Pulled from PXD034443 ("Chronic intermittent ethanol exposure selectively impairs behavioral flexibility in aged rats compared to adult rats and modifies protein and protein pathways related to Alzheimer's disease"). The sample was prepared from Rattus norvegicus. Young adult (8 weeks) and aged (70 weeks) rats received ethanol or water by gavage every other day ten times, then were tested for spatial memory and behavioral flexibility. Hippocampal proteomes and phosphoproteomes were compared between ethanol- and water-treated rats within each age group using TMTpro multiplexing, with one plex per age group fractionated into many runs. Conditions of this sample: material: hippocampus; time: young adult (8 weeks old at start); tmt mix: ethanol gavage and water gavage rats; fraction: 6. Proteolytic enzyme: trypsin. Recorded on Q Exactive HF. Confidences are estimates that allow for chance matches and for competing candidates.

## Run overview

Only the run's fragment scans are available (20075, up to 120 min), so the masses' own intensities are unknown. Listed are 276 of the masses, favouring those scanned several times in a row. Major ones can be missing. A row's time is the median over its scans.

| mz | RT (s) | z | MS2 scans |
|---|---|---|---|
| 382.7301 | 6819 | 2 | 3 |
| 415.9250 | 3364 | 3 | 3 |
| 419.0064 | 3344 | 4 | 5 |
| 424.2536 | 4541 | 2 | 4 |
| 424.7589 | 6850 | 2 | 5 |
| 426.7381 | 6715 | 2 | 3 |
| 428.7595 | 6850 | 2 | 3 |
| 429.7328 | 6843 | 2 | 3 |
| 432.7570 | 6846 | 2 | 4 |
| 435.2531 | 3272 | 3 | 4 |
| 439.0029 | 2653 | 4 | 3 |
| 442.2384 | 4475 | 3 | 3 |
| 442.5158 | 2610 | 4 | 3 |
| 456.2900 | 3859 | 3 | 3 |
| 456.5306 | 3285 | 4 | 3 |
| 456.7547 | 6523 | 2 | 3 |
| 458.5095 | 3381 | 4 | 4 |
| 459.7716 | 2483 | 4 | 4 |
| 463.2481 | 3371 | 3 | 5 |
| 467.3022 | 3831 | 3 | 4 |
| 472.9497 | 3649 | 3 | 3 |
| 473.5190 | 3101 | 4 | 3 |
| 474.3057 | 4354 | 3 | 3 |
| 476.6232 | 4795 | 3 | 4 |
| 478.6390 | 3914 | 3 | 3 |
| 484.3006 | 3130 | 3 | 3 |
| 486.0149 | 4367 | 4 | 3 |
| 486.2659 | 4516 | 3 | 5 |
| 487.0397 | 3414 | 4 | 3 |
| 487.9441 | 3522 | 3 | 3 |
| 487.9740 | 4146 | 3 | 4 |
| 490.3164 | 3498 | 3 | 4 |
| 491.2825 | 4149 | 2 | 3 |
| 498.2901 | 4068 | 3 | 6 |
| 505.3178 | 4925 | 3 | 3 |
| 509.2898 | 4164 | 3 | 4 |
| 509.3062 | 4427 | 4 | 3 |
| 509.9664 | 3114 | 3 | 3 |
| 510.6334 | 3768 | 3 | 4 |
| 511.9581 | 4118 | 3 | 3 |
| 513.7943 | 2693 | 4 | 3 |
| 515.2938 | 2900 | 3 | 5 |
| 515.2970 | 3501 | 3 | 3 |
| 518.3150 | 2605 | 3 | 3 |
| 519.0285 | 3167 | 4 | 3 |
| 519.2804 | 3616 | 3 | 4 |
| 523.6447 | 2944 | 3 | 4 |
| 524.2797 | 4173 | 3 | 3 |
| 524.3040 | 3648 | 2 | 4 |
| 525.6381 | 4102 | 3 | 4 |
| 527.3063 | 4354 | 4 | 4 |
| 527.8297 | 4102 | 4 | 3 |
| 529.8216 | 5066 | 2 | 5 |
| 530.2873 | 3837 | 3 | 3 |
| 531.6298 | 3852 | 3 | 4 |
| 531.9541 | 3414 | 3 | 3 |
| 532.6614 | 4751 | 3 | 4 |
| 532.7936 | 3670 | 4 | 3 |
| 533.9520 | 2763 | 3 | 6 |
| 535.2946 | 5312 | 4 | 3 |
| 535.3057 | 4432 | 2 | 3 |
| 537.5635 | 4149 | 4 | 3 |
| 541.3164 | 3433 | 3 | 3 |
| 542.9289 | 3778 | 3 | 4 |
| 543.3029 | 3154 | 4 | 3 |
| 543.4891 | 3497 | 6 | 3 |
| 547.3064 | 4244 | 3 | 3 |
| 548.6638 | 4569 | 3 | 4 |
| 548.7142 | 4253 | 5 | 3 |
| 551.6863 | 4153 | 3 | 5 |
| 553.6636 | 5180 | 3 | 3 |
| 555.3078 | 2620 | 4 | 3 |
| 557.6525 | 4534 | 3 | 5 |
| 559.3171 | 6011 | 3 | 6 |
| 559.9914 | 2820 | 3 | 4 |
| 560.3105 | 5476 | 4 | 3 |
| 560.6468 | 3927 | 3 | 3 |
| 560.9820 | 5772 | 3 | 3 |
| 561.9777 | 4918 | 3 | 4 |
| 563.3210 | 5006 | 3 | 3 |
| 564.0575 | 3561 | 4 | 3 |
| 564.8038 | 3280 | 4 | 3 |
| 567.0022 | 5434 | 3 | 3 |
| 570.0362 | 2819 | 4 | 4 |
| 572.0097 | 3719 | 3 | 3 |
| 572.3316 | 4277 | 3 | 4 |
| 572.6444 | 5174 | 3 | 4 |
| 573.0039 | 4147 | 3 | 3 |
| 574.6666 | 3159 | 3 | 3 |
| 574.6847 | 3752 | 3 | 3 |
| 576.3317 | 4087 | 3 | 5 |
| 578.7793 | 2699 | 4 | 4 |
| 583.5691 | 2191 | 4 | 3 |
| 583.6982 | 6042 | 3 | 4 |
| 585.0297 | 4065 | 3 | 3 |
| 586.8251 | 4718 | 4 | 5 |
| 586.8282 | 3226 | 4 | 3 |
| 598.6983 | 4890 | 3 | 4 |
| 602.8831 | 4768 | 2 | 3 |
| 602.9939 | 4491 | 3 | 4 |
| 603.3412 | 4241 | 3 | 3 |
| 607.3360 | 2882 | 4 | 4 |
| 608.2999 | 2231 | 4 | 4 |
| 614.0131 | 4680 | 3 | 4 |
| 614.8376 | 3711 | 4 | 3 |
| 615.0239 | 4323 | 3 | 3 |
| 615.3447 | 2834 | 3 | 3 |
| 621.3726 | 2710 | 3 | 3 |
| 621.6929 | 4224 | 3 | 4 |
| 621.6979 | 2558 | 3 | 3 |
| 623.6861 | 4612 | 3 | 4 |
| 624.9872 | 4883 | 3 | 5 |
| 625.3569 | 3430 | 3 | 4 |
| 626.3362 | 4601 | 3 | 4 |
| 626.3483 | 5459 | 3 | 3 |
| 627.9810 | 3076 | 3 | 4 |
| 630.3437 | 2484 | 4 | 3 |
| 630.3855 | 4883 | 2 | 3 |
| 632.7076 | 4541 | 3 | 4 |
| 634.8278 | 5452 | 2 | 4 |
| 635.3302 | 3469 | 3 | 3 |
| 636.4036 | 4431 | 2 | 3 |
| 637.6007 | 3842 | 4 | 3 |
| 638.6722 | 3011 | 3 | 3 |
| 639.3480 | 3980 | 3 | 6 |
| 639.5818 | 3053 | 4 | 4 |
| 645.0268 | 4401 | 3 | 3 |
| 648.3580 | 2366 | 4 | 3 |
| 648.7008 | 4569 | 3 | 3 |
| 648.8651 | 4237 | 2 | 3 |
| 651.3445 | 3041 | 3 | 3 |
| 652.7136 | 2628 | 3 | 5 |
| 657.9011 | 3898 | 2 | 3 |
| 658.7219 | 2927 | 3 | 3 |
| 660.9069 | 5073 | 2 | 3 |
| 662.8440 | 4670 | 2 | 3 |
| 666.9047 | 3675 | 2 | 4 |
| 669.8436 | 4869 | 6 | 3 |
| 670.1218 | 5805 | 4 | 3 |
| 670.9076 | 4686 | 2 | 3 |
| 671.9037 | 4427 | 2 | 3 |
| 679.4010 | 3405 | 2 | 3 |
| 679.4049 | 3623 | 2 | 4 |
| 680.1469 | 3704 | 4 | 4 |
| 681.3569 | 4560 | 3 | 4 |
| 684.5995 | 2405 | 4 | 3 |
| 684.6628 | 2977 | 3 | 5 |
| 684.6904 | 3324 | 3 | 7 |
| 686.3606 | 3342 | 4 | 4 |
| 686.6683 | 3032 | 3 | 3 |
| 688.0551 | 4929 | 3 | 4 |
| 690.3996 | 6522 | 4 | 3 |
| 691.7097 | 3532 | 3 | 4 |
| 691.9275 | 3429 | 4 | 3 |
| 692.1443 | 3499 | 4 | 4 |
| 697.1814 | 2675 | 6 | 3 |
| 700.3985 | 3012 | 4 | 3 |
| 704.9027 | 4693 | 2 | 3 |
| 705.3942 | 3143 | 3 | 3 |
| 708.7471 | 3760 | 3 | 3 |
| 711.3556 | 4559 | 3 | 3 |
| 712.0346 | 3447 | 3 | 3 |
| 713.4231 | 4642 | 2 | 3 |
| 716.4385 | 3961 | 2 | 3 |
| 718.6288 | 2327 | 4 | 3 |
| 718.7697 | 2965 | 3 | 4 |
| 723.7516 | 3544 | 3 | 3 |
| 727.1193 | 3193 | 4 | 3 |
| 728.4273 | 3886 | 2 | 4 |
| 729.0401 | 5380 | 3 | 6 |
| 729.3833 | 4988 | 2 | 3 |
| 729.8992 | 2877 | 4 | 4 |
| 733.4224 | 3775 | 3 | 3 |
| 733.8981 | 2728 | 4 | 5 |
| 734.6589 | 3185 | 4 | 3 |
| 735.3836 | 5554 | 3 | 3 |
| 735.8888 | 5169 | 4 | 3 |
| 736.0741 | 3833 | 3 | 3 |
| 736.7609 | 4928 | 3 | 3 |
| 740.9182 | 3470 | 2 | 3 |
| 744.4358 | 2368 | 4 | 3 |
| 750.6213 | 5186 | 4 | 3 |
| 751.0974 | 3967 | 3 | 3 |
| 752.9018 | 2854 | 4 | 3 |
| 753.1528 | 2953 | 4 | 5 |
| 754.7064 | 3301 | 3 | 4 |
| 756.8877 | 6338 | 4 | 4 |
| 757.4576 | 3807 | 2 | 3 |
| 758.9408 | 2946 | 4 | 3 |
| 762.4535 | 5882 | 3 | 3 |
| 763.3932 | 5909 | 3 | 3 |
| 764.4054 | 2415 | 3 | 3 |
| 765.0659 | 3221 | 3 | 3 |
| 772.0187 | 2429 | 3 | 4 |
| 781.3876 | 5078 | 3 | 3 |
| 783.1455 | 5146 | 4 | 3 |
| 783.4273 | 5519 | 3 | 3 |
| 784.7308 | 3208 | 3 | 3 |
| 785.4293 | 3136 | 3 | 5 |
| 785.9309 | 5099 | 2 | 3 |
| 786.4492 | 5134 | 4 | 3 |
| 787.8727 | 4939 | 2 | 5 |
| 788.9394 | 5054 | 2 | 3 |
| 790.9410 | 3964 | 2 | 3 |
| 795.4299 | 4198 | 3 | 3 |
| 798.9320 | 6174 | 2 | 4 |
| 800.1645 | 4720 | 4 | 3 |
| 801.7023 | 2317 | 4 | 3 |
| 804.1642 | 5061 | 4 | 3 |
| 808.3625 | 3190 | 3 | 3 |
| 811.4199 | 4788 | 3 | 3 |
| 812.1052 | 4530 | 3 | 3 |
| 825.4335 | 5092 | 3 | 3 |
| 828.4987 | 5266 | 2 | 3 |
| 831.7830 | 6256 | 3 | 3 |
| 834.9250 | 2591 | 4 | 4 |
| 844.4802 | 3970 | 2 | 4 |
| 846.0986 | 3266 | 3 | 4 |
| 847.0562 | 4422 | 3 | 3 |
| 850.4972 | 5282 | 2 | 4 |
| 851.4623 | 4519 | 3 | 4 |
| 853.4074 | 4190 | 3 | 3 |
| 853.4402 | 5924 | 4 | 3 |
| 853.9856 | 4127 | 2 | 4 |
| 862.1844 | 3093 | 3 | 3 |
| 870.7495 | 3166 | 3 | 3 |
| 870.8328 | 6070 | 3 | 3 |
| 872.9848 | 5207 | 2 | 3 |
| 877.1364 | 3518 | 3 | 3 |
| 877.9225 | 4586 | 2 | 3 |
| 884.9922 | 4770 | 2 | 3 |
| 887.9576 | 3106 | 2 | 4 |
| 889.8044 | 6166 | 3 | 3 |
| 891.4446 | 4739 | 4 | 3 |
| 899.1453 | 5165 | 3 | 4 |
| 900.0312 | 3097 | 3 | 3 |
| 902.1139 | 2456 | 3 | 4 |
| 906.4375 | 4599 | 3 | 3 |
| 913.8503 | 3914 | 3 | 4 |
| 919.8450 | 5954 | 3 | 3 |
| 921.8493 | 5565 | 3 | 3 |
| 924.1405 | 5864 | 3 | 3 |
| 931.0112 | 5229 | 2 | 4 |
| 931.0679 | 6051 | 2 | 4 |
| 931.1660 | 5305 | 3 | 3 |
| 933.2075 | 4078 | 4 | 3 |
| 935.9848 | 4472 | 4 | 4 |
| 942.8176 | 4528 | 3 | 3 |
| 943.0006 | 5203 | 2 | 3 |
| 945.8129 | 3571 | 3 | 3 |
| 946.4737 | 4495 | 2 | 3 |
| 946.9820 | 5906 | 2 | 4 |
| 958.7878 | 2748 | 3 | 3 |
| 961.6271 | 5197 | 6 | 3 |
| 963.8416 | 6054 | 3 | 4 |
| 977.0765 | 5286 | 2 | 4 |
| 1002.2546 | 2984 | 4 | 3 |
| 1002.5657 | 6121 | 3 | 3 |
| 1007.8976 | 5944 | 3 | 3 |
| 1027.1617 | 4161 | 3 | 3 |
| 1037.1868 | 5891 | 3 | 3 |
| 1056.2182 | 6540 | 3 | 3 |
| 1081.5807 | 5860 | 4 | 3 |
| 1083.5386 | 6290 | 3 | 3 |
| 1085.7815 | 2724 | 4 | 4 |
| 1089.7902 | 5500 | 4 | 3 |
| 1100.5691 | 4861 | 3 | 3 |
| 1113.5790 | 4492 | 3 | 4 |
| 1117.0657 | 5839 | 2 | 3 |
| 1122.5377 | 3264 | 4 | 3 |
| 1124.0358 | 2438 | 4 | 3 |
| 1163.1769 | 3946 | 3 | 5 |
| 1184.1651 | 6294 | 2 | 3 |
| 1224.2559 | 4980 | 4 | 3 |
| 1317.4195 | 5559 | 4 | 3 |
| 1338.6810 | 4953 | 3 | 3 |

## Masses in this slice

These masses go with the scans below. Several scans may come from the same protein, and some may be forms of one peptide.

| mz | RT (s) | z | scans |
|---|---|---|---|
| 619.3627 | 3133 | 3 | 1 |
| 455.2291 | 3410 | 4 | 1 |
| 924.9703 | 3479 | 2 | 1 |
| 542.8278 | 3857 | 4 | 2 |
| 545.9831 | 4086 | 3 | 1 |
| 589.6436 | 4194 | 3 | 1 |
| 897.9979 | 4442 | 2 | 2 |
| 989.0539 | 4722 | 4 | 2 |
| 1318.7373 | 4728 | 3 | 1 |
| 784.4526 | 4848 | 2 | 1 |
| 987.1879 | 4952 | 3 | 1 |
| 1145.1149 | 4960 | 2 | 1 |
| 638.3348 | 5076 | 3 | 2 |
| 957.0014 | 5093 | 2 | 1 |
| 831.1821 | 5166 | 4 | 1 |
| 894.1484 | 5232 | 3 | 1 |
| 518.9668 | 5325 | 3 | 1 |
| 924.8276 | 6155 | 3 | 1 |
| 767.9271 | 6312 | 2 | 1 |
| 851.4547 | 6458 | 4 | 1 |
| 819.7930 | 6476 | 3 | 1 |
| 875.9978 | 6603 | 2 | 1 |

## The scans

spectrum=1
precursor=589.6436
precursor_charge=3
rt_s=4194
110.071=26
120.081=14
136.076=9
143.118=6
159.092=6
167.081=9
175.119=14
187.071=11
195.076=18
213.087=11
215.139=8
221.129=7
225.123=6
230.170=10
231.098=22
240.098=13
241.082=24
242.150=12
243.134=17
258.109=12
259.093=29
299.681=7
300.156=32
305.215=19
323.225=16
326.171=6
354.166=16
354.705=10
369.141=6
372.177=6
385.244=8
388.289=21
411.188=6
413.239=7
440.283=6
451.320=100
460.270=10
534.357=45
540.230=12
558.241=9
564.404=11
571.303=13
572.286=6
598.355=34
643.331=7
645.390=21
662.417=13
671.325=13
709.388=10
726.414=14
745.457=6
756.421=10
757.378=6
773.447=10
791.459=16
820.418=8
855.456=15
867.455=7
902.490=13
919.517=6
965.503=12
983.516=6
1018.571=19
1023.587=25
Fragment assignments: 451.320 is y1; 534.357 is y2-CH4SO; 598.355 is y2; 300.156 is int. LEG; 259.093 is b2; 241.082 is b2-H2O; 231.098 is a2; 305.215 is cleaved tag; 791.459 is y4-CH4SO; 354.166 is b3-H2O; 855.456 is y4; 726.414 is y3; 671.325 is b6; 662.417 is y3-CH4SO; 540.230 is b5-H2O; 965.503 is y5-H2O; 709.388 is y3-NH3; 558.241 is b5; 643.331 is a6; 413.239 is int. LEGL; 299.681 is y2++; 372.177 is b3; 919.517 is y5-CH4SO; 983.516 is y5
Rank 1: EELEGLIQEQM[Oxidation]K[TMTpro]
Posterior probability: 99%
Protein: Beta-adducin (Add2, Q05764)

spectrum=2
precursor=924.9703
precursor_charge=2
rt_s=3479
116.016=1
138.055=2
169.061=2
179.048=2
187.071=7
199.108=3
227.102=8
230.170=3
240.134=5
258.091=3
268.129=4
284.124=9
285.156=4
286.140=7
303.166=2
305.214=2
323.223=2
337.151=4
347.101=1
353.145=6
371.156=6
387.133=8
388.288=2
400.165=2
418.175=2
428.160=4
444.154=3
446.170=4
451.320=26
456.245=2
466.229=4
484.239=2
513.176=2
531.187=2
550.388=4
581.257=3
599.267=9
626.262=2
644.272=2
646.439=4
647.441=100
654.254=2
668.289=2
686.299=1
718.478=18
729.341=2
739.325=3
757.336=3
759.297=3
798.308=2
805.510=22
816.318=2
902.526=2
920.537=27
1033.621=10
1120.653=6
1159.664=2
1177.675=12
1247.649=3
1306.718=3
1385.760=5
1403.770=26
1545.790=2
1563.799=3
Fragment assignments: 647.441 is y3; 920.537 is y6; 1403.770 is y11; 451.320 is y1; 805.510 is y5; 718.478 is y4; 1177.675 is y9; 1033.621 is y7; 599.267 is int. PEGSID; 284.124 is int. PEG; 227.102 is int. PE; 387.133 is int. C[Carbamidomethyl]PE; 286.140 is b3; 187.071 is b2; 1120.653 is y8; 371.156 is int. PEGS; 1385.760 is y11-H2O; 550.388 is y2; 428.160 is b4-H2O; 446.170 is b4; 268.129 is b3-H2O; 1306.718 is y10; 1563.799 is y12; 258.091 is int. C[Carbamidomethyl]P; 199.108 is int. PE-CO; 444.154 is int. C[Carbamidomethyl]PEG; 1545.790 is y12-H2O; 305.214 is cleaved tag; 484.239 is int. PEGSI; 418.175 is a4; 902.526 is y6-H2O; 798.308 is b8-H2O; 169.061 is b2-H2O; 1159.664 is y9-H2O; 816.318 is b8; 654.254 is b6-H2O
Rank 1: EGVC[Carbamidomethyl]PEGSIDSAPVK[TMTpro]
Posterior probability: 99%
Protein: Serotransferrin (Tf, P12346)

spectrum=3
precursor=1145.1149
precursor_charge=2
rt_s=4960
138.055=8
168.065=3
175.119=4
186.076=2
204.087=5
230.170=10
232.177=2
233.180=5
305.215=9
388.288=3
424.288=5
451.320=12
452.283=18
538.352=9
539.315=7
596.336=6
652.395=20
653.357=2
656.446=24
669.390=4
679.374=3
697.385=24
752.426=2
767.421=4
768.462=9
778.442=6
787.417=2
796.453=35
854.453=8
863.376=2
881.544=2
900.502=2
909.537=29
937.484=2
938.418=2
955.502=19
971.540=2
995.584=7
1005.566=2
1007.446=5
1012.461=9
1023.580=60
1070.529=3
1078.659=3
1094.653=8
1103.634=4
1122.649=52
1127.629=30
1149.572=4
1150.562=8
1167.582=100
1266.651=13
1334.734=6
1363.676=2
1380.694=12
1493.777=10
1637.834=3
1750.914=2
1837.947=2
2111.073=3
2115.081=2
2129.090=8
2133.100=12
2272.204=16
Fragment assignments: 1167.582 is y8; 1023.580 is b7; 1122.649 is b8; 796.453 is b5; 909.537 is b6; 697.385 is b4; 652.395 is y3; 955.502 is y6; 452.283 is b1; 1266.651 is y9; 1380.694 is y10; 451.320 is y1; 1493.777 is y11; 538.352 is y2; 768.462 is a5; 305.215 is cleaved tag; 854.453 is y5; 1150.562 is y8-NH3; 1094.653 is a8; 539.315 is b2; 995.584 is a7; 1334.734 is b10; 778.442 is b5-H2O; 596.336 is b3; 424.288 is a1; 669.390 is a4; 1149.572 is y8-H2O; 767.421 is y4; 1070.529 is y7; 1637.834 is b13; 679.374 is b4-H2O; 881.544 is a6; 1837.947 is y15; 1750.914 is y14; 1005.566 is b7-H2O; 937.484 is y6-H2O; 1363.676 is y10-NH3
Rank 1: [TMTpro]-FSGTVLNVPDTSDNSK[TMTpro]
Posterior probability: 99%
Protein: Serine/threonine-protein kinase MRCK beta (Cdc42bpb, Q7TT49)

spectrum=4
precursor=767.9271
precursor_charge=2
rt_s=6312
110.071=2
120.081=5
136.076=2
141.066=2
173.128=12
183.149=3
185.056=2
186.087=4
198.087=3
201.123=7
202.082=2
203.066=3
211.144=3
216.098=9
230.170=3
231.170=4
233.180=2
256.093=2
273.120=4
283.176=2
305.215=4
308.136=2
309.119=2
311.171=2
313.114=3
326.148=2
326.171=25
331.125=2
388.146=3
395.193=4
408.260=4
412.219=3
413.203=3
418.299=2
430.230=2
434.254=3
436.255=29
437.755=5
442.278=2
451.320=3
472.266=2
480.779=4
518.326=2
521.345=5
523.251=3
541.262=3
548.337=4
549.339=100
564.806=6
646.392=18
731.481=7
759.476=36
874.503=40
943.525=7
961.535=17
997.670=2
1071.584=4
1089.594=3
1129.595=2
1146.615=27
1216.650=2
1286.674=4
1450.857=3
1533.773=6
Fragment assignments: 549.339 is b2; 874.503 is b5; 759.476 is b4; 436.255 is b1; 1146.615 is b8; 326.171 is int. PLD; 646.392 is b3; 961.535 is b6; 173.128 is int. SL-CO; 216.098 is int. SQ; 201.123 is int. SL; 731.481 is a4; 943.525 is b6-H2O; 521.345 is a2; 1286.674 is b10-H2O; 231.170 is y2; 1071.584 is b7-H2O; 273.120 is int. SQG; 408.260 is a1; 186.087 is int. QG; 305.215 is cleaved tag; 198.087 is int. SQ-H2O; 1089.594 is b7; 313.114 is int. DSQ-H2O; 541.262 is int. PLDSQ; 203.066 is int. DS; 211.144 is int. LP; 388.146 is int. DSQG; 413.203 is int. PLDS; 183.149 is int. LP-CO; 1129.595 is b8-NH3; 185.056 is int. DS-H2O; 331.125 is int. DSQ
Rank 1: [TMTpro]-MLPLDSQGASLV
Posterior probability: 99%
Protein: Protein phosphatase 1 regulatory subunit 1A (Ppp1r1a, P19103)

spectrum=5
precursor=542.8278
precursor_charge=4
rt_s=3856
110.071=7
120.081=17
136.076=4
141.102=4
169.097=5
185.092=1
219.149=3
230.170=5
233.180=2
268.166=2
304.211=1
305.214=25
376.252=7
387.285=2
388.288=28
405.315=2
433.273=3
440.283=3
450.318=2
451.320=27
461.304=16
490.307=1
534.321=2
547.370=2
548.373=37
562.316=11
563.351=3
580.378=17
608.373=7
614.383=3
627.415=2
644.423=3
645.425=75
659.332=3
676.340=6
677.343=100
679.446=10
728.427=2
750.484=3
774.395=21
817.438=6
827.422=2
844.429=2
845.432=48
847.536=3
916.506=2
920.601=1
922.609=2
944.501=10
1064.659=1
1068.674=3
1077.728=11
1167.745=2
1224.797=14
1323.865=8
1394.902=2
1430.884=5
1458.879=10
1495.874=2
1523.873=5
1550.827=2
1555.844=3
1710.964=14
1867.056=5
Fragment assignments: 677.343 is b4; 645.425 is y3; 845.432 is b6; 548.373 is y2; 451.320 is y1; 305.214 is cleaved tag; 774.395 is b5; 120.081 is imm(F); 580.378 is int. FK[TMTpro]; 1224.797 is y5; 562.316 is b3; 1077.728 is y4; 679.446 is int. VFK[TMTpro]; 944.501 is b7; 1323.865 is y6; 376.252 is b1; 817.438 is a6; 1523.873 is b9; 169.097 is int. PA; 141.102 is int. PA-CO; 433.273 is b2; 750.484 is int. AVFK[TMTpro]; 659.332 is b4-H2O; 847.536 is int. PAVFK[TMTpro]; 1495.874 is a9; 268.166 is int. PAV; 534.321 is a3; 827.422 is b6-H2O; 1394.902 is y7; 916.506 is a7; 627.415 is y3-H2O
Rank 1: [TMTpro]-AGEDPAVFK[TMTpro]PPK[TMTpro]
Posterior probability: 99%
Protein: Putative monooxygenase p33MONOX (P33monox, Q5U2R6)

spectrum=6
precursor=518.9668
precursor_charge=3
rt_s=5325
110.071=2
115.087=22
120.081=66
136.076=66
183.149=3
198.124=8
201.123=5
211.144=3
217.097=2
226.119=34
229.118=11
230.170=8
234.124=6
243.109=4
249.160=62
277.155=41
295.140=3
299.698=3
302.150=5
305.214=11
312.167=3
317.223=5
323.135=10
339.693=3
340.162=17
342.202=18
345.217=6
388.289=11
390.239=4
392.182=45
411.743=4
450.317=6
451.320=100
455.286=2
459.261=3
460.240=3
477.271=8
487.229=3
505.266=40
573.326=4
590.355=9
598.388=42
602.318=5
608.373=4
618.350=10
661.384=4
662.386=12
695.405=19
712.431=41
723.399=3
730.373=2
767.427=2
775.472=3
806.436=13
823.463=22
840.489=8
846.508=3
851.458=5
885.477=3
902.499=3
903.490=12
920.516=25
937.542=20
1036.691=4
Fragment assignments: 451.320 is y1; 136.076 is imm(Y); 120.081 is imm(F); 249.160 is a2; 392.182 is int. YLD; 598.388 is y2; 712.431 is y3; 277.155 is b2; 505.266 is b4; 226.119 is int. PQ; 920.516 is y5-NH3; 823.463 is y4-NH3; 937.542 is y5; 695.405 is y3-NH3; 342.202 is int. LDL; 340.162 is int. PQN; 305.214 is cleaved tag; 229.118 is int. LD; 618.350 is b5; 590.355 is a5; 198.124 is int. PQ-CO; 477.271 is a4; 840.489 is y4; 201.123 is int. LD-CO; 390.239 is b3; 243.109 is int. QN; 183.149 is int. LP-CO; 211.144 is int. LP; 299.698 is y2++; 487.229 is int. PQNF
Rank 1: IYLDLPQNFK[TMTpro]
Posterior probability: 99%
Protein: E3 ubiquitin-protein ligase RNF14 (Rnf14, A6J3G1)

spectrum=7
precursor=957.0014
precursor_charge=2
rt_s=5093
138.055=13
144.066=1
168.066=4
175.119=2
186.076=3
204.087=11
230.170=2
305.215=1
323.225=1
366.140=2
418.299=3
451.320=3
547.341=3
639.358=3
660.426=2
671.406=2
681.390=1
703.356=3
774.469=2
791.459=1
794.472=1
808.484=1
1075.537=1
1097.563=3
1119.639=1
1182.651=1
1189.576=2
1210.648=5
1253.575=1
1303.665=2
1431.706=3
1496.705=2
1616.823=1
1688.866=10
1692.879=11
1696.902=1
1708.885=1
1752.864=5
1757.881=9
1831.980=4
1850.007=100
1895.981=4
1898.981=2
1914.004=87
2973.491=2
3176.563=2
Fragment assignments: 1210.648 is b7; 1097.563 is b6; 418.299 is b1; 547.341 is b2; 1431.706 is y12-CH4SO; 639.358 is y6-CH4SO; 703.356 is y6; 774.469 is b4; 660.426 is b3; 1189.576 is y10-CH4SO; 175.119 is y1; 1182.651 is a7; 305.215 is cleaved tag; 1253.575 is y10; 1075.537 is y9-CH4SO
Rank 1: [TMTpro]-LELNYC[Carbamidomethyl]IPM[Oxidation]GVQR
Posterior probability: 90%
Protein: Sorting and assembly machinery component 50 homolog (Samm50, Q6AXV4)

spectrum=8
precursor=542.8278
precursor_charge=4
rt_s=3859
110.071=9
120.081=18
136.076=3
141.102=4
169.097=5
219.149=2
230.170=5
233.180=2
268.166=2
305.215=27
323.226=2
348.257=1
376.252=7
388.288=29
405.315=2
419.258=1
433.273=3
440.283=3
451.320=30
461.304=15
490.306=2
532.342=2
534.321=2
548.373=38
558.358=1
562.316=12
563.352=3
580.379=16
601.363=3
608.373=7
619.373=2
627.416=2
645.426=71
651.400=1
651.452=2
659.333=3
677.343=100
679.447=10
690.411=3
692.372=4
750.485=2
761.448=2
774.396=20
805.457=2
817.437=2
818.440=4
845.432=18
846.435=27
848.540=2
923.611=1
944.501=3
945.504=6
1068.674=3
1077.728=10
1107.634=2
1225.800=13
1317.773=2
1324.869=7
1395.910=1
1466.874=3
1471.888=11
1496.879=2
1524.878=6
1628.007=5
The same precursor as scan 5 and at about the same time. Shared peaks include scan 5's b4, b5, b6, b7, y1, y2, y3 and y4.
Fragment assignments: 677.343 is b4; 645.426 is y3; 548.373 is y2; 451.320 is y1; 305.215 is cleaved tag; 774.396 is b5; 845.432 is b6; 120.081 is imm(F); 580.379 is int. FK[TMTpro]; 562.316 is b3; 679.447 is int. VFK[TMTpro]; 1077.728 is y4; 376.252 is b1; 169.097 is int. PA; 141.102 is int. PA-CO; 659.333 is b4-H2O; 433.273 is b2; 944.501 is b7; 750.485 is int. AVFK[TMTpro]; 817.437 is a6; 268.166 is int. PAV; 534.321 is a3; 627.416 is y3-H2O; 348.257 is a1
Rank 1: [TMTpro]-AGEDPAVFK[TMTpro]PPK[TMTpro]
Posterior probability: 99%
Protein: Putative monooxygenase p33MONOX (P33monox, Q5U2R6)

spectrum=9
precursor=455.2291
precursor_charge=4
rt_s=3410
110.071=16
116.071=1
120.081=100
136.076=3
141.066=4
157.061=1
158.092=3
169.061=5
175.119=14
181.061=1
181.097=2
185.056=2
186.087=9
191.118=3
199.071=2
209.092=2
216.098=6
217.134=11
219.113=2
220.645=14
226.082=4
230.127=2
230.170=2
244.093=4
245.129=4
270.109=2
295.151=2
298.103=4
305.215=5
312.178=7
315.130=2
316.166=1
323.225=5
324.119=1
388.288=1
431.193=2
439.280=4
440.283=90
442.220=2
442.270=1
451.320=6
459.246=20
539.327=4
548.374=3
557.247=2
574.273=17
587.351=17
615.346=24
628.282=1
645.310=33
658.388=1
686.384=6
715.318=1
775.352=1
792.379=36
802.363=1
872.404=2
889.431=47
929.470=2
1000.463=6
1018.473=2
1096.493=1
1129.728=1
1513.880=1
Fragment assignments: 120.081 is imm(F); 440.283 is a1; 889.431 is y7; 792.379 is y6; 645.310 is y5; 615.346 is b2; 459.246 is y3; 574.273 is y4; 587.351 is a2; 110.071 is imm(H); 175.119 is y1; 217.134 is int. PF-CO; 186.087 is int. AN; 312.178 is y2; 1000.463 is y8-H2O; 686.384 is b3; 216.098 is int. NE-CO; 305.215 is cleaved tag; 245.129 is int. PF; 244.093 is int. NE; 226.082 is int. NE-H2O; 191.118 is int. FA-CO; 158.092 is y1-NH3; 136.076 is imm(Y); 929.470 is b5; 872.404 is y7-NH3; 230.127 is y3++; 431.193 is int. PFAD; 1018.473 is y8; 442.220 is y3-NH3; 315.130 is int. ANE; 557.247 is y4-NH3; 295.151 is y2-NH3; 219.113 is int. FA; 658.388 is a3; 775.352 is y6-NH3; 628.282 is y5-NH3; 316.166 is int. PFA; 715.318 is int. PFADFH
Rank 1: [TMTpro]-YFANEPFADFHR
Posterior probability: 99%
Protein: Sortilin-related receptor (Sorl1, P0DSP1)

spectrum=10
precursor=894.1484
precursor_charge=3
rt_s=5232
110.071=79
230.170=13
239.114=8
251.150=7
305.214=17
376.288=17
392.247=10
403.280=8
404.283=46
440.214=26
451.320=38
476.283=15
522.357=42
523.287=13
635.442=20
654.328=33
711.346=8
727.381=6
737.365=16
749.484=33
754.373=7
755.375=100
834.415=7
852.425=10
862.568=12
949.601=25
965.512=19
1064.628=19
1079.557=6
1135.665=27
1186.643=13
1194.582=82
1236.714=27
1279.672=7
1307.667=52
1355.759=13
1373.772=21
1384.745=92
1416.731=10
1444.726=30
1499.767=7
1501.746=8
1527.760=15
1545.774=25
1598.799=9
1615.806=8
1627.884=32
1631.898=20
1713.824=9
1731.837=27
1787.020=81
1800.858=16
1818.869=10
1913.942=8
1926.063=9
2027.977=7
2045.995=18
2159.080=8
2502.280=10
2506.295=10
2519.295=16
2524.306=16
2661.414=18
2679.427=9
Fragment assignments: 755.375 is b4; 1194.582 is b8; 110.071 is imm(H); 1307.667 is b9; 522.357 is y2; 451.320 is y1; 749.484 is y4; 654.328 is b3; 1444.726 is b10; 1731.837 is b13; 1236.714 is y9; 1135.665 is y8; 440.214 is int. PIND; 1545.774 is b11; 949.601 is y6; 1373.772 is y10; 635.442 is y3; 1064.628 is y7; 965.512 is b6; 2045.995 is b16; 305.214 is cleaved tag; 1800.858 is b14-H2O; 737.365 is b4-H2O; 1527.760 is b11-H2O; 523.287 is b2; 1355.759 is y10-H2O; 862.568 is y5; 1416.731 is a10; 852.425 is b5; 1818.869 is b14; 392.247 is b1; 1598.799 is b12-H2O; 1713.824 is b13-H2O; 1926.063 is y15; 239.114 is int. HT; 1913.942 is b15-H2O; 2159.080 is b17; 251.150 is int. LH; 834.415 is b5-H2O; 2027.977 is b16-H2O; 1279.672 is a9; 1079.557 is b7; 727.381 is a4
Rank 1: [TMTpro]-SMMTPINDLHTADSLNLAK[TMTpro]
Posterior probability: 99%
Protein: Beta-adducin (Add2, Q05764)

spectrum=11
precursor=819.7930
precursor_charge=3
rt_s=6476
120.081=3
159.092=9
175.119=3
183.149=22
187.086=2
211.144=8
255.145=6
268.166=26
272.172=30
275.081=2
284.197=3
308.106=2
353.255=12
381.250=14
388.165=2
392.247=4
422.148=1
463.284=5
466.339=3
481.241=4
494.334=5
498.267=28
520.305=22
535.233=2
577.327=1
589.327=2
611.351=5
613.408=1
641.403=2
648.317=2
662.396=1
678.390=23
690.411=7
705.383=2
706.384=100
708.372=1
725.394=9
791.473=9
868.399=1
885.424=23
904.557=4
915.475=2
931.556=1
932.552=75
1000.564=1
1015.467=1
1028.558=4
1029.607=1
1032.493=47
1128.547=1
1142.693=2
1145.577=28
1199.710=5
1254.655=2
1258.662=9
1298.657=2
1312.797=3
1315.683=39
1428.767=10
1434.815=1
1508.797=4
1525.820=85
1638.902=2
Fragment assignments: 706.384 is b4; 1525.820 is y13; 932.552 is b6; 1032.493 is y8; 1315.683 is y11; 272.172 is y2; 1145.577 is y9; 498.267 is y4; 268.166 is int. PIG; 885.424 is y7; 678.390 is a4; 520.305 is b3; 183.149 is int. IP-CO; 381.250 is int. IPIG; 1428.767 is y12; 1258.662 is y10; 159.092 is imm(W); 725.394 is y6; 211.144 is int. IP; 255.145 is y2-NH3; 463.284 is b2; 611.351 is y5; 494.334 is int. PIGLL; 1199.710 is b9; 904.557 is a6; 481.241 is y4-NH3; 392.247 is b1; 1508.797 is y13-NH3; 175.119 is y1; 120.081 is imm(F); 1312.797 is b10; 284.197 is int. IGL; 641.403 is int. PIGLLF; 1638.902 is y14; 535.233 is int. LFC[Carbamidomethyl]N; 275.081 is int. C[Carbamidomethyl]N; 1142.693 is b8; 388.165 is int. C[Carbamidomethyl]NL; 1298.657 is y11-NH3; 308.106 is int. FC[Carbamidomethyl]; 708.372 is y6-NH3; 1015.467 is y8-NH3; 868.399 is y7-NH3; 422.148 is int. FC[Carbamidomethyl]N; 1029.607 is b7; 1128.547 is y9-NH3
Rank 1: [TMTpro]-SAGWIIPIGLLFC[Carbamidomethyl]NLPEPR
Posterior probability: 99%
Protein: Serotransferrin (Tf, P12346)

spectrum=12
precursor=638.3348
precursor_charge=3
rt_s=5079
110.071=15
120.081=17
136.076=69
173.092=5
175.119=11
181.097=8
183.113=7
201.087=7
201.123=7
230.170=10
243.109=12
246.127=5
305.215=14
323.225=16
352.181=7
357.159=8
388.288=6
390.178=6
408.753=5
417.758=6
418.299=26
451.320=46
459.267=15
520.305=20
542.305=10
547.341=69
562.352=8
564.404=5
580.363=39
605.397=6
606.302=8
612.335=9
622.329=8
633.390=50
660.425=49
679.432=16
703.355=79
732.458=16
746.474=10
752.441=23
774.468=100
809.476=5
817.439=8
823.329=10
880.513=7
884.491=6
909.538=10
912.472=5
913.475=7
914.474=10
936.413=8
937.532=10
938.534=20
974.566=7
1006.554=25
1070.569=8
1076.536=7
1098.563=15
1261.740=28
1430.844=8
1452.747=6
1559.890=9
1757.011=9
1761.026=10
Same neutral mass as scan 7, in a different charge state and at about the same time. Shared peaks include that scan's b1, b2, b3, b4, y1 and y6.
Fragment assignments: 774.468 is b4; 703.355 is y6; 547.341 is b2; 136.076 is imm(Y); 660.425 is b3; 418.299 is b1; 752.441 is y7-CH4SO; 459.267 is y4; 305.215 is cleaved tag; 175.119 is y1; 746.474 is a4; 909.538 is a5; 542.305 is y5-CH4SO; 937.532 is b5; 606.302 is y5; 352.181 is y6++; 912.472 is y8-CH4SO
Rank 1: [TMTpro]-LELNYC[Carbamidomethyl]IPM[Oxidation]GVQR
Posterior probability: 99%
Protein: Sorting and assembly machinery component 50 homolog (Samm50, Q6AXV4)

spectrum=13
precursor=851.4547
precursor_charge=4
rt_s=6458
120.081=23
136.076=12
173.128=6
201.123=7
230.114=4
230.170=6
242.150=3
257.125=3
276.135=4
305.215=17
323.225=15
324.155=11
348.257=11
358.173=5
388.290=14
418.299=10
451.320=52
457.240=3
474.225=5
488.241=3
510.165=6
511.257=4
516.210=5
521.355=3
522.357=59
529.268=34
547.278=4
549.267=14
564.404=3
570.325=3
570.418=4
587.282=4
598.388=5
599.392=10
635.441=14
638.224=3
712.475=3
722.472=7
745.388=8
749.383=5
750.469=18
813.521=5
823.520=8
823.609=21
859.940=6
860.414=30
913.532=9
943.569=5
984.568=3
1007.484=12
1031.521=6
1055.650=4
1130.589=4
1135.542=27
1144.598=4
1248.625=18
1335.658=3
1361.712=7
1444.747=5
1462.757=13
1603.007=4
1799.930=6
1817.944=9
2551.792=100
Fragment assignments: 522.357 is y2; 451.320 is y1; 120.081 is imm(F); 750.469 is y4; 305.215 is cleaved tag; 549.267 is int. PPEPGA; 635.441 is y3; 136.076 is imm(Y); 324.155 is int. PPE; 913.532 is y5; 201.123 is b2; 510.165 is int. C[Carbamidomethyl]AYD; 173.128 is a2; 749.383 is b8; 358.173 is int. TQQ; 1144.598 is y7; 587.282 is int. PVDFQ; 1335.658 is b13; 457.240 is int. TQQV; 984.568 is y6
Rank 1: TVPPEPGAPVDFQLLTQQVIQC[Carbamidomethyl]AYDIAK[TMTpro]
Posterior probability: 90%
Protein: ARF GTPase-activating protein GIT1 (Git1, Q9Z272)

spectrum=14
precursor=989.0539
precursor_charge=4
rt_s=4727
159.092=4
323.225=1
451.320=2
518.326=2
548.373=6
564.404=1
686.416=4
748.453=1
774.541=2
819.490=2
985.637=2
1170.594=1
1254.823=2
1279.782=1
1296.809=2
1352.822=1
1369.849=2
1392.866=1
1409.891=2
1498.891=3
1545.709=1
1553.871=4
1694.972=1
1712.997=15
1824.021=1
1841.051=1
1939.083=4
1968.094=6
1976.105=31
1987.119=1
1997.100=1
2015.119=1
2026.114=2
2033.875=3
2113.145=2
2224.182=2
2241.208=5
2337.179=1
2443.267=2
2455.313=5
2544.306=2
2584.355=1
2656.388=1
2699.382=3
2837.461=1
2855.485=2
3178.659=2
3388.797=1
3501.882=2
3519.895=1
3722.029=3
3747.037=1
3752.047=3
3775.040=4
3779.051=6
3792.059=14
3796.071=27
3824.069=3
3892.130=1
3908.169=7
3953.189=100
Fragment assignments: 3953.189 is precursor; 1712.997 is b13; 2241.208 is b18; 2455.313 is b20; 1939.083 is y14; 1498.891 is y10; 2699.382 is b22; 1254.823 is y8; 2855.485 is b23; 451.320 is y1; 2224.182 is b18-NH3; 985.637 is y6; 1296.809 is b9; 2113.145 is y16; 2544.306 is y20; 1409.891 is b10; 774.541 is y4; 2026.114 is y15; 1369.849 is y9; 2443.267 is y19; 2015.119 is b16; 1279.782 is b9-NH3; 2584.355 is b21; 1694.972 is b13-H2O; 2837.461 is b23-H2O; 1824.021 is b14-NH3; 1841.051 is b14; 1987.119 is a16; 1997.100 is b16-H2O; 1392.866 is b10-NH3; 564.404 is y2; 1352.822 is y9-NH3
Rank 1: [TMTpro]-RRPTPATLVLTSDQSSPEVDEDRIPNPLLK[TMTpro]
Posterior probability: 99%
Protein: Protein phosphatase 1 regulatory subunit 1A (Ppp1r1a, P19103)

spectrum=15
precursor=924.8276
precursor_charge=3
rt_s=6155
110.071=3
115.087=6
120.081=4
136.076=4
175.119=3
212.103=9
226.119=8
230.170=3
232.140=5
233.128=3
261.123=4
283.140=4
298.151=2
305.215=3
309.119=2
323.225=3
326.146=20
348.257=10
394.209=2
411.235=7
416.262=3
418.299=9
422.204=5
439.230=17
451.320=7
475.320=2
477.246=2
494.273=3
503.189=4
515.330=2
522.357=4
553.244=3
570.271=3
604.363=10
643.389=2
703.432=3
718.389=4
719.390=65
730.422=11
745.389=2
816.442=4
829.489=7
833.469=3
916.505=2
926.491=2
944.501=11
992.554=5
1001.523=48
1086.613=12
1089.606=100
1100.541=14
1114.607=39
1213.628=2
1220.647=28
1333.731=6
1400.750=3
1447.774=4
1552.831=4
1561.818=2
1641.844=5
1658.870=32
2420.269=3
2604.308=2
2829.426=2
Fragment assignments: 1089.606 is y10; 719.390 is b4; 1001.523 is b7; 1114.607 is b8; 1658.870 is y15; 1220.647 is y11; 326.146 is int. PNN; 439.230 is int. IPNN; 1086.613 is a8; 944.501 is b6; 730.422 is y7; 604.363 is b3; 418.299 is b1; 212.103 is int. PN; 226.119 is int. PQ; 829.489 is y8; 1333.731 is y12; 992.554 is y9; 1641.844 is y15-NH3; 232.140 is y2; 261.123 is int. PY; 816.442 is b5; 1552.831 is b12; 1447.774 is y13; 283.140 is int. PQG; 136.076 is imm(Y); 570.271 is int. PNNLM; 233.128 is int. PY-CO; 175.119 is y1; 305.215 is cleaved tag; 416.262 is y4; 1561.818 is y14; 926.491 is b6-H2O; 916.505 is a6; 515.330 is y5; 475.320 is b2; 643.389 is y6
Rank 1: [TMTpro]-IGEDPQGIPNNLMPYVSQVAIGR
Posterior probability: 99%
Protein: UDP-glucose 4-epimerase (Gale, P18645)

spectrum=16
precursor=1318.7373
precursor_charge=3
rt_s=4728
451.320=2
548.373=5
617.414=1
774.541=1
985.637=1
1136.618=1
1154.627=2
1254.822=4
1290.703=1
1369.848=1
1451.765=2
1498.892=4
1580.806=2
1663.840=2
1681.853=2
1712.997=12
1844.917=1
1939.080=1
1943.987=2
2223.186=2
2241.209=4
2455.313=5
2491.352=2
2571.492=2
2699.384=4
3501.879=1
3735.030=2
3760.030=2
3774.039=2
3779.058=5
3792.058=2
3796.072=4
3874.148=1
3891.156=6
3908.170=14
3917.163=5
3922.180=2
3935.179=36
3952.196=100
Fragment assignments: 1712.997 is b13; 2455.313 is b20; 2241.209 is b18; 1254.822 is y8; 1498.892 is y10; 2699.384 is b22; 451.320 is y1; 2223.186 is b18-H2O; 774.541 is y4; 1939.080 is y14; 985.637 is y6; 1369.848 is y9; 617.414 is b2
Rank 1: [TMTpro]-RRPTPATLVLTSDQSSPEVDEDRIPNPLLK[TMTpro] at M+1
Posterior probability: 90%
Protein: Protein phosphatase 1 regulatory subunit 1A (Ppp1r1a, P19103)

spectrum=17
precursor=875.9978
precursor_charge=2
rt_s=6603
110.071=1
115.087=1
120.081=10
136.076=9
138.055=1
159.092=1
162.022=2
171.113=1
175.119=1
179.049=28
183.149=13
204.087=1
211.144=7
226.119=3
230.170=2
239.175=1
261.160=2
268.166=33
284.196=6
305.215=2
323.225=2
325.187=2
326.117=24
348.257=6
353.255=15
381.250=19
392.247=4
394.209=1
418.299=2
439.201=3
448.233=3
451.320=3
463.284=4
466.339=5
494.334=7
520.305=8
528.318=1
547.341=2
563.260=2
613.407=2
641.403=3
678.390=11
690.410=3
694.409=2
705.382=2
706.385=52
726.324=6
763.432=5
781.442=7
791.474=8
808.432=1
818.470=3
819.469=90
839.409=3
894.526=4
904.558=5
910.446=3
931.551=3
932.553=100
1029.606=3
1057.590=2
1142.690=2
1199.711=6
Relative to scan 11, the neutral mass is about 706.38 Da lighter. The peaks in common include scan 11's b1, b2, b3, b4, b6, b7, b8 and b9. Moved by the same mass: that scan's y7 to 179.049 (y1 here), y8 to 326.117 (y2 here), y9 to 439.201 (y3 here).
Fragment assignments: 932.553 is b6; 819.469 is b5; 706.385 is b4; 268.166 is int. PIG; 179.049 is y1; 326.117 is y2; 381.250 is int. IPIG; 183.149 is int. IP-CO; 678.390 is a4; 120.081 is imm(F); 791.474 is a5; 520.305 is b3; 211.144 is int. IP; 494.334 is int. PIGLL; 284.196 is int. IGL; 1199.711 is b9; 904.558 is a6; 392.247 is b1; 463.284 is b2; 1029.606 is b7; 641.403 is int. PIGLLF; 439.201 is y3; 305.215 is cleaved tag; 1142.690 is b8; 261.160 is int. LF; 171.113 is int. IG; 159.092 is imm(W)
Rank 1: [TMTpro]-SAGWIIPIGLLFC[Carbamidomethyl]
Posterior probability: 99%
Protein: Serotransferrin (Tf, P12346)

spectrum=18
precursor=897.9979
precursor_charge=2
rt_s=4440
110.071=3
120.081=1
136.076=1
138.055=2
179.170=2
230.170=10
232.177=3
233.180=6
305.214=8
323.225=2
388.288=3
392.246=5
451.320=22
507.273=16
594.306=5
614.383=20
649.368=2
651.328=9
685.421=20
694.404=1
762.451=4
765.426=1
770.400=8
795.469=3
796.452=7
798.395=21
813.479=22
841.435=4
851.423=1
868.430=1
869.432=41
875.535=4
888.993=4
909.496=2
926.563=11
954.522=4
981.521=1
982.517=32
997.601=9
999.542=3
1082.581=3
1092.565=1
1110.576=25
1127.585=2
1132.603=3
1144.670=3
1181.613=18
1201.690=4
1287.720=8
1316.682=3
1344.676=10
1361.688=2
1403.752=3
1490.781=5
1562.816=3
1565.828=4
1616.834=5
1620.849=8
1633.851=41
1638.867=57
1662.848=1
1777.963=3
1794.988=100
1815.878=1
Fragment assignments: 1794.988 is precursor; 869.432 is b6; 982.517 is b7; 1110.576 is b8; 813.479 is y4; 451.320 is y1; 798.395 is b5; 685.421 is y3; 614.383 is y2; 1181.613 is b9; 507.273 is b2; 926.563 is y5; 1344.676 is b10; 997.601 is y6; 651.328 is b4; 305.214 is cleaved tag; 770.400 is a5; 796.452 is y4-NH3; 594.306 is b3; 392.246 is b1; 954.522 is a7; 888.993 is precursor-H2O++; 841.435 is a6; 1201.690 is y8; 1082.581 is a8; 1403.752 is y10; 1316.682 is a10; 795.469 is y4-H2O; 1144.670 is y7; 136.076 is imm(Y); 120.081 is imm(F); 851.423 is b6-H2O; 1092.565 is b8-H2O
Rank 1: [TMTpro]-SDSGFAIQAYK[TMTpro]
Posterior probability: 99%
Protein: Putative monooxygenase p33MONOX (P33monox, Q5U2R6)

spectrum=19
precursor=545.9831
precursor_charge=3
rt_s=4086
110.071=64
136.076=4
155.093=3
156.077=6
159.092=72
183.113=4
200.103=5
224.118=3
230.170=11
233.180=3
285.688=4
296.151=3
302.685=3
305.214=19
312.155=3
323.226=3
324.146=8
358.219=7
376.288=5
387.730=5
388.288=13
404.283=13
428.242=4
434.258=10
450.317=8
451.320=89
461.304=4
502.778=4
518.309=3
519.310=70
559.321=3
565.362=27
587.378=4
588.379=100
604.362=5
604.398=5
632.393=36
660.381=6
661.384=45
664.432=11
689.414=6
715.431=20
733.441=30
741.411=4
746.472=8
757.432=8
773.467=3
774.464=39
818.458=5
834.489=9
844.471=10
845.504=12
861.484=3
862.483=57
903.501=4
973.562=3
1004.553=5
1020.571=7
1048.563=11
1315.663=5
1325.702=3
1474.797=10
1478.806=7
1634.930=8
Fragment assignments: 588.379 is y2; 451.320 is y1; 159.092 is imm(W); 519.310 is b2; 110.071 is imm(H); 862.483 is b5; 774.464 is y3; 632.393 is b3; 733.441 is b4; 715.431 is b4-H2O; 305.214 is cleaved tag; 404.283 is b1; 1048.563 is b6; 844.471 is b5-H2O; 834.489 is a5; 757.432 is y3-NH3; 324.146 is int. WH; 1020.571 is a6; 387.730 is y3++; 376.288 is a1; 604.398 is a3; 1004.553 is y5; 903.501 is y4; 502.778 is y5++; 296.151 is int. WH-CO; 559.321 is y6++
Rank 1: [TMTpro]-VDITEWHK[TMTpro]
Posterior probability: 99%
Protein: Dihydropyrimidinase-related protein 2 (Dpysl2, P47942)

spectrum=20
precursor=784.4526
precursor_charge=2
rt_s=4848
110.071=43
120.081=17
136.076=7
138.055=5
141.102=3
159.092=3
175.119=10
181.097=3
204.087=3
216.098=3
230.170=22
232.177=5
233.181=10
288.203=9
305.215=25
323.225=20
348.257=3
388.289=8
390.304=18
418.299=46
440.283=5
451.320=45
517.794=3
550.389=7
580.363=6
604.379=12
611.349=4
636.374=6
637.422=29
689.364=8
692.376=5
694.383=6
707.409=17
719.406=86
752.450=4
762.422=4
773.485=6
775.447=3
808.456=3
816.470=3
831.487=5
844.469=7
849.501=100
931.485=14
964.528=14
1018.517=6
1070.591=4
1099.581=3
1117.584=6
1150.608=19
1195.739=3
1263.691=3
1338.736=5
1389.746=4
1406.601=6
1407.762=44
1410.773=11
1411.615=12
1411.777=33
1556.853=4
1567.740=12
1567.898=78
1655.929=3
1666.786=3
Fragment assignments: 849.501 is y5; 719.406 is b3; 1567.898 is precursor; 418.299 is b1; 451.320 is y1; 637.422 is y3; 305.215 is cleaved tag; 1150.608 is y7; 390.304 is a1; 964.528 is y6; 931.485 is b5; 604.379 is b2; 550.389 is y2; 1018.517 is b6; 1117.584 is b7; 831.487 is y5-H2O; 752.450 is y4; 1099.581 is b7-H2O; 159.092 is imm(W); 775.447 is precursor-H2O++
Rank 1: [TMTpro]-IWDPDSVK[TMTpro]
Posterior probability: 99%
Protein: Dihydropyrimidinase-related protein 2 (Dpysl2, P47942)

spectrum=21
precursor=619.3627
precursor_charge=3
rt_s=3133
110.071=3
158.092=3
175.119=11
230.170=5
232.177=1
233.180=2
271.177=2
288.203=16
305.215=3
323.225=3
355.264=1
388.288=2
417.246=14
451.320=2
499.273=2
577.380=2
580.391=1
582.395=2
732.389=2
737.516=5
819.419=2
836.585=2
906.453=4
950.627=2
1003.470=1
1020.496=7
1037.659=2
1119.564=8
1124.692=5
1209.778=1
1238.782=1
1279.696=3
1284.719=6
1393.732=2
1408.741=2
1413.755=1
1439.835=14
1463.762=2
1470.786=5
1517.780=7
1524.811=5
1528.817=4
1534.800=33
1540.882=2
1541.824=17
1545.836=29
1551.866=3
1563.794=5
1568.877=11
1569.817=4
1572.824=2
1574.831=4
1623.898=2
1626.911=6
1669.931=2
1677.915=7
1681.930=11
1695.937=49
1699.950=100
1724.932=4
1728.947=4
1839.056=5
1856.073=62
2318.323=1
Fragment assignments: 1856.073 is precursor; 288.203 is y2; 1439.835 is b8; 417.246 is y3; 175.119 is y1; 1568.877 is b9; 1119.564 is y10; 1020.496 is y9; 1124.692 is b5; 737.516 is b1; 906.453 is y8; 158.092 is y1-NH3; 305.215 is cleaved tag; 836.585 is b2; 819.419 is y7; 950.627 is b3; 1037.659 is b4; 732.389 is y6; 1540.882 is a9; 271.177 is y2-NH3; 1003.470 is y9-NH3
Rank 1: [TMTpro]-K[TMTpro]VNSSLSDELR
Posterior probability: 99%
Protein: ARF GTPase-activating protein GIT1 (Git1, Q9Z272)

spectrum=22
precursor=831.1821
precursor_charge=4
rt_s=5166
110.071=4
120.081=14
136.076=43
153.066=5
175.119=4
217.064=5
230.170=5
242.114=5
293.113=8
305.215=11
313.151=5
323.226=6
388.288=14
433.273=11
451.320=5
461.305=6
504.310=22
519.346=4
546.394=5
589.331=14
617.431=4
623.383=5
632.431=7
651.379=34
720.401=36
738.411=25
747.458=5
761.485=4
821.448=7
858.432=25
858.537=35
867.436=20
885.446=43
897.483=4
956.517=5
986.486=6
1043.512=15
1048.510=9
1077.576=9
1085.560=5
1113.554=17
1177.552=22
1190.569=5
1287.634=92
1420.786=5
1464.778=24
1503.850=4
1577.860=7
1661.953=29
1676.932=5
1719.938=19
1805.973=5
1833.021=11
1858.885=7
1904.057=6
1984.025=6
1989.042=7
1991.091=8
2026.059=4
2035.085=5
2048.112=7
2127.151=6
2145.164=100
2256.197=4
Fragment assignments: 2145.164 is y19; 1287.634 is y13; 136.076 is imm(Y); 885.446 is b5; 720.401 is b4-H2O; 858.537 is int. PGSALK[TMTpro]; 651.379 is b3; 738.411 is b4; 858.432 is y8; 504.310 is b2; 1177.552 is b7; 867.436 is b5-H2O; 1719.938 is y14; 1113.554 is b7-CH4SO; 1043.512 is y11; 589.331 is y5; 120.081 is imm(F); 305.215 is cleaved tag; 433.273 is b1; 1833.021 is y15; 1048.510 is b6; 1991.091 is y17; 293.113 is int. YE; 2048.112 is y18; 821.448 is b5-CH4SO; 1904.057 is y16; 986.486 is y10; 2127.151 is y19-H2O; 242.114 is int. PGS; 623.383 is a3; 2035.085 is b13; 313.151 is int. PGSA; 546.394 is int. LK[TMTpro]; 175.119 is y1; 2256.197 is y20-H2O; 617.431 is int. ALK[TMTpro]
Rank 1: [TMTpro]-QAFSM[Oxidation]YEPGSALK[TMTpro]PFGGAPGDELATR
Posterior probability: 99%
Protein: ARF GTPase-activating protein GIT1 (Git1, Q9Z272)

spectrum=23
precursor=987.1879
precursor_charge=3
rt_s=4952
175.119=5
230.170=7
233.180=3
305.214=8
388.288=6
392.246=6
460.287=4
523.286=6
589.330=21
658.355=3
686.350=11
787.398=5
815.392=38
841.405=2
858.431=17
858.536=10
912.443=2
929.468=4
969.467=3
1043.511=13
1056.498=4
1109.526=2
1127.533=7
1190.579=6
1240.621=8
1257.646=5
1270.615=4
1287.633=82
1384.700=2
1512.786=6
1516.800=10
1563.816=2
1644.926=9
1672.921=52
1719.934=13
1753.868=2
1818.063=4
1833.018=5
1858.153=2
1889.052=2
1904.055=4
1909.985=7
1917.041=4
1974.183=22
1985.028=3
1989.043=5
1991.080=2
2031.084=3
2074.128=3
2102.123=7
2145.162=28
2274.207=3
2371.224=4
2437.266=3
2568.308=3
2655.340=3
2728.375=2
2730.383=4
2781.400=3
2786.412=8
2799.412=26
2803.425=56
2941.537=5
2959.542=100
Against scan 22, this peptide measures about 362.16 Da lighter. The peaks in common include that scan's y8, y11, y13, y14, y15, y16, y17 and y19. Moved by the same mass: scan 22's b5 to 523.286 (b2 here), b6 to 686.350 (b3 here), b7 to 815.392 (b4 here), b13 to 1672.921 (b10 here).
Fragment assignments: 2959.542 is precursor; 1287.633 is y13; 1672.921 is b10; 815.392 is b4; 2145.162 is y19; 589.330 is y5; 858.431 is y8; 1043.511 is y11; 1719.934 is y14; 686.350 is b3; 858.536 is int. PGSALK[TMTpro]; 1644.926 is a10; 305.214 is cleaved tag; 1240.621 is b9; 2102.123 is b15; 1127.533 is b8; 523.286 is b2; 392.246 is b1; 1190.579 is y12; 1833.018 is y15; 787.398 is a4; 175.119 is y1; 1056.498 is b7; 460.287 is y4; 1917.041 is b12; 929.468 is y9; 2371.224 is b18; 1270.615 is y13-NH3; 1904.055 is y16; 2031.084 is b14; 2274.207 is y20; 969.467 is b6; 658.355 is a3; 2437.266 is y21; 2568.308 is y22; 2074.128 is a15; 1991.080 is y17; 841.405 is y8-NH3; 1889.052 is a12; 1109.526 is b8-H2O; 912.443 is b5; 1384.700 is b22-NH3++
Rank 1: [TMTpro]-SMYEPGSALK[TMTpro]PFGGAPGDELATR
Posterior probability: 99%
Protein: ARF GTPase-activating protein GIT1 (Git1, Q9Z272)

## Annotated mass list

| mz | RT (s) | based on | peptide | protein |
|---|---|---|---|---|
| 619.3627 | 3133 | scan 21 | [TMTpro]-K[TMTpro]VNSSLSDELR | Git1 |
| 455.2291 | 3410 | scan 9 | [TMTpro]-YFANEPFADFHR | Sorl1 |
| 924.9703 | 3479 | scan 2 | EGVC[Carbamidomethyl]PEGSIDSAPVK[TMTpro] | Tf |
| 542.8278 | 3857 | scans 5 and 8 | [TMTpro]-AGEDPAVFK[TMTpro]PPK[TMTpro] | P33monox |
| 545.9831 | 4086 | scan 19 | [TMTpro]-VDITEWHK[TMTpro] | Dpysl2 |
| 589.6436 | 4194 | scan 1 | EELEGLIQEQM[Oxidation]K[TMTpro] | Add2 |
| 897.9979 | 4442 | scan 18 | [TMTpro]-SDSGFAIQAYK[TMTpro] | P33monox |
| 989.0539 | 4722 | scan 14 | [TMTpro]-RRPTPATLVLTSDQSSPEVDEDRIPNPLLK[TMTpro] | Ppp1r1a |
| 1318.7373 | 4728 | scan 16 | [TMTpro]-RRPTPATLVLTSDQSSPEVDEDRIPNPLLK[TMTpro] at M+1 | Ppp1r1a |
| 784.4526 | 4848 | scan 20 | [TMTpro]-IWDPDSVK[TMTpro] | Dpysl2 |
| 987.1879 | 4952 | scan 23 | [TMTpro]-SMYEPGSALK[TMTpro]PFGGAPGDELATR | Git1 |
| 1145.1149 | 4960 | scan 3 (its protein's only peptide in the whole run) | [TMTpro]-FSGTVLNVPDTSDNSK[TMTpro] | Cdc42bpb (rests on one peptide) |
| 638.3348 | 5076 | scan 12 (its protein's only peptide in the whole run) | [TMTpro]-LELNYC[Carbamidomethyl]IPM[Oxidation]GVQR | Samm50 (rests on one peptide) |
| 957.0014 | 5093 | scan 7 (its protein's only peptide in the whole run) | [TMTpro]-LELNYC[Carbamidomethyl]IPM[Oxidation]GVQR | Samm50 (rests on one peptide) |
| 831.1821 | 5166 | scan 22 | [TMTpro]-QAFSM[Oxidation]YEPGSALK[TMTpro]PFGGAPGDELATR | Git1 |
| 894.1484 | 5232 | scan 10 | [TMTpro]-SMMTPINDLHTADSLNLAK[TMTpro] | Add2 |
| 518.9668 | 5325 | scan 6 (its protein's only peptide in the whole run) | IYLDLPQNFK[TMTpro] | Rnf14 (rests on one peptide) |
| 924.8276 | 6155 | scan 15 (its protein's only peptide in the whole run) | [TMTpro]-IGEDPQGIPNNLMPYVSQVAIGR | Gale (rests on one peptide) |
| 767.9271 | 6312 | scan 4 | [TMTpro]-MLPLDSQGASLV | Ppp1r1a |
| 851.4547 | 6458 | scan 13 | TVPPEPGAPVDFQLLTQQVIQC[Carbamidomethyl]AYDIAK[TMTpro] | Git1 |
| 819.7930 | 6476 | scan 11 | [TMTpro]-SAGWIIPIGLLFC[Carbamidomethyl]NLPEPR | Tf |
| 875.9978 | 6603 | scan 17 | [TMTpro]-SAGWIIPIGLLFC[Carbamidomethyl] | Tf |

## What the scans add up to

- Scans 1 and 10: 2 peptides of Beta-adducin (Add2, Q05764). These scans cover residues 65-76 and 110-128 of its 725 residues.
- Scans 2, 11 and 17: 3 peptides of Serotransferrin (Tf, P12346). These scans cover residues 144-162 and 347-361 of its 698 residues.
- Scans 4, 14 and 16: 2 peptides of Protein phosphatase 1 regulatory subunit 1A (Ppp1r1a, P19103). These scans cover residues 32-61 and 160-171 of its 171 residues.
- Scans 5, 8 and 18: 2 peptides of Putative monooxygenase p33MONOX (P33monox, Q5U2R6). These scans cover residues 234-244 and 262-273 of its 304 residues.
- Scans 13, 21, 22 and 23: 4 peptides of ARF GTPase-activating protein GIT1 (Git1, Q9Z272). These scans cover residues 454-464, 514-539 and 728-755 of its 770 residues.
- Scans 19 and 20: 2 peptides of Dihydropyrimidinase-related protein 2 (Dpysl2, P47942). These scans cover residues 139-146 and 411-418 of its 572 residues.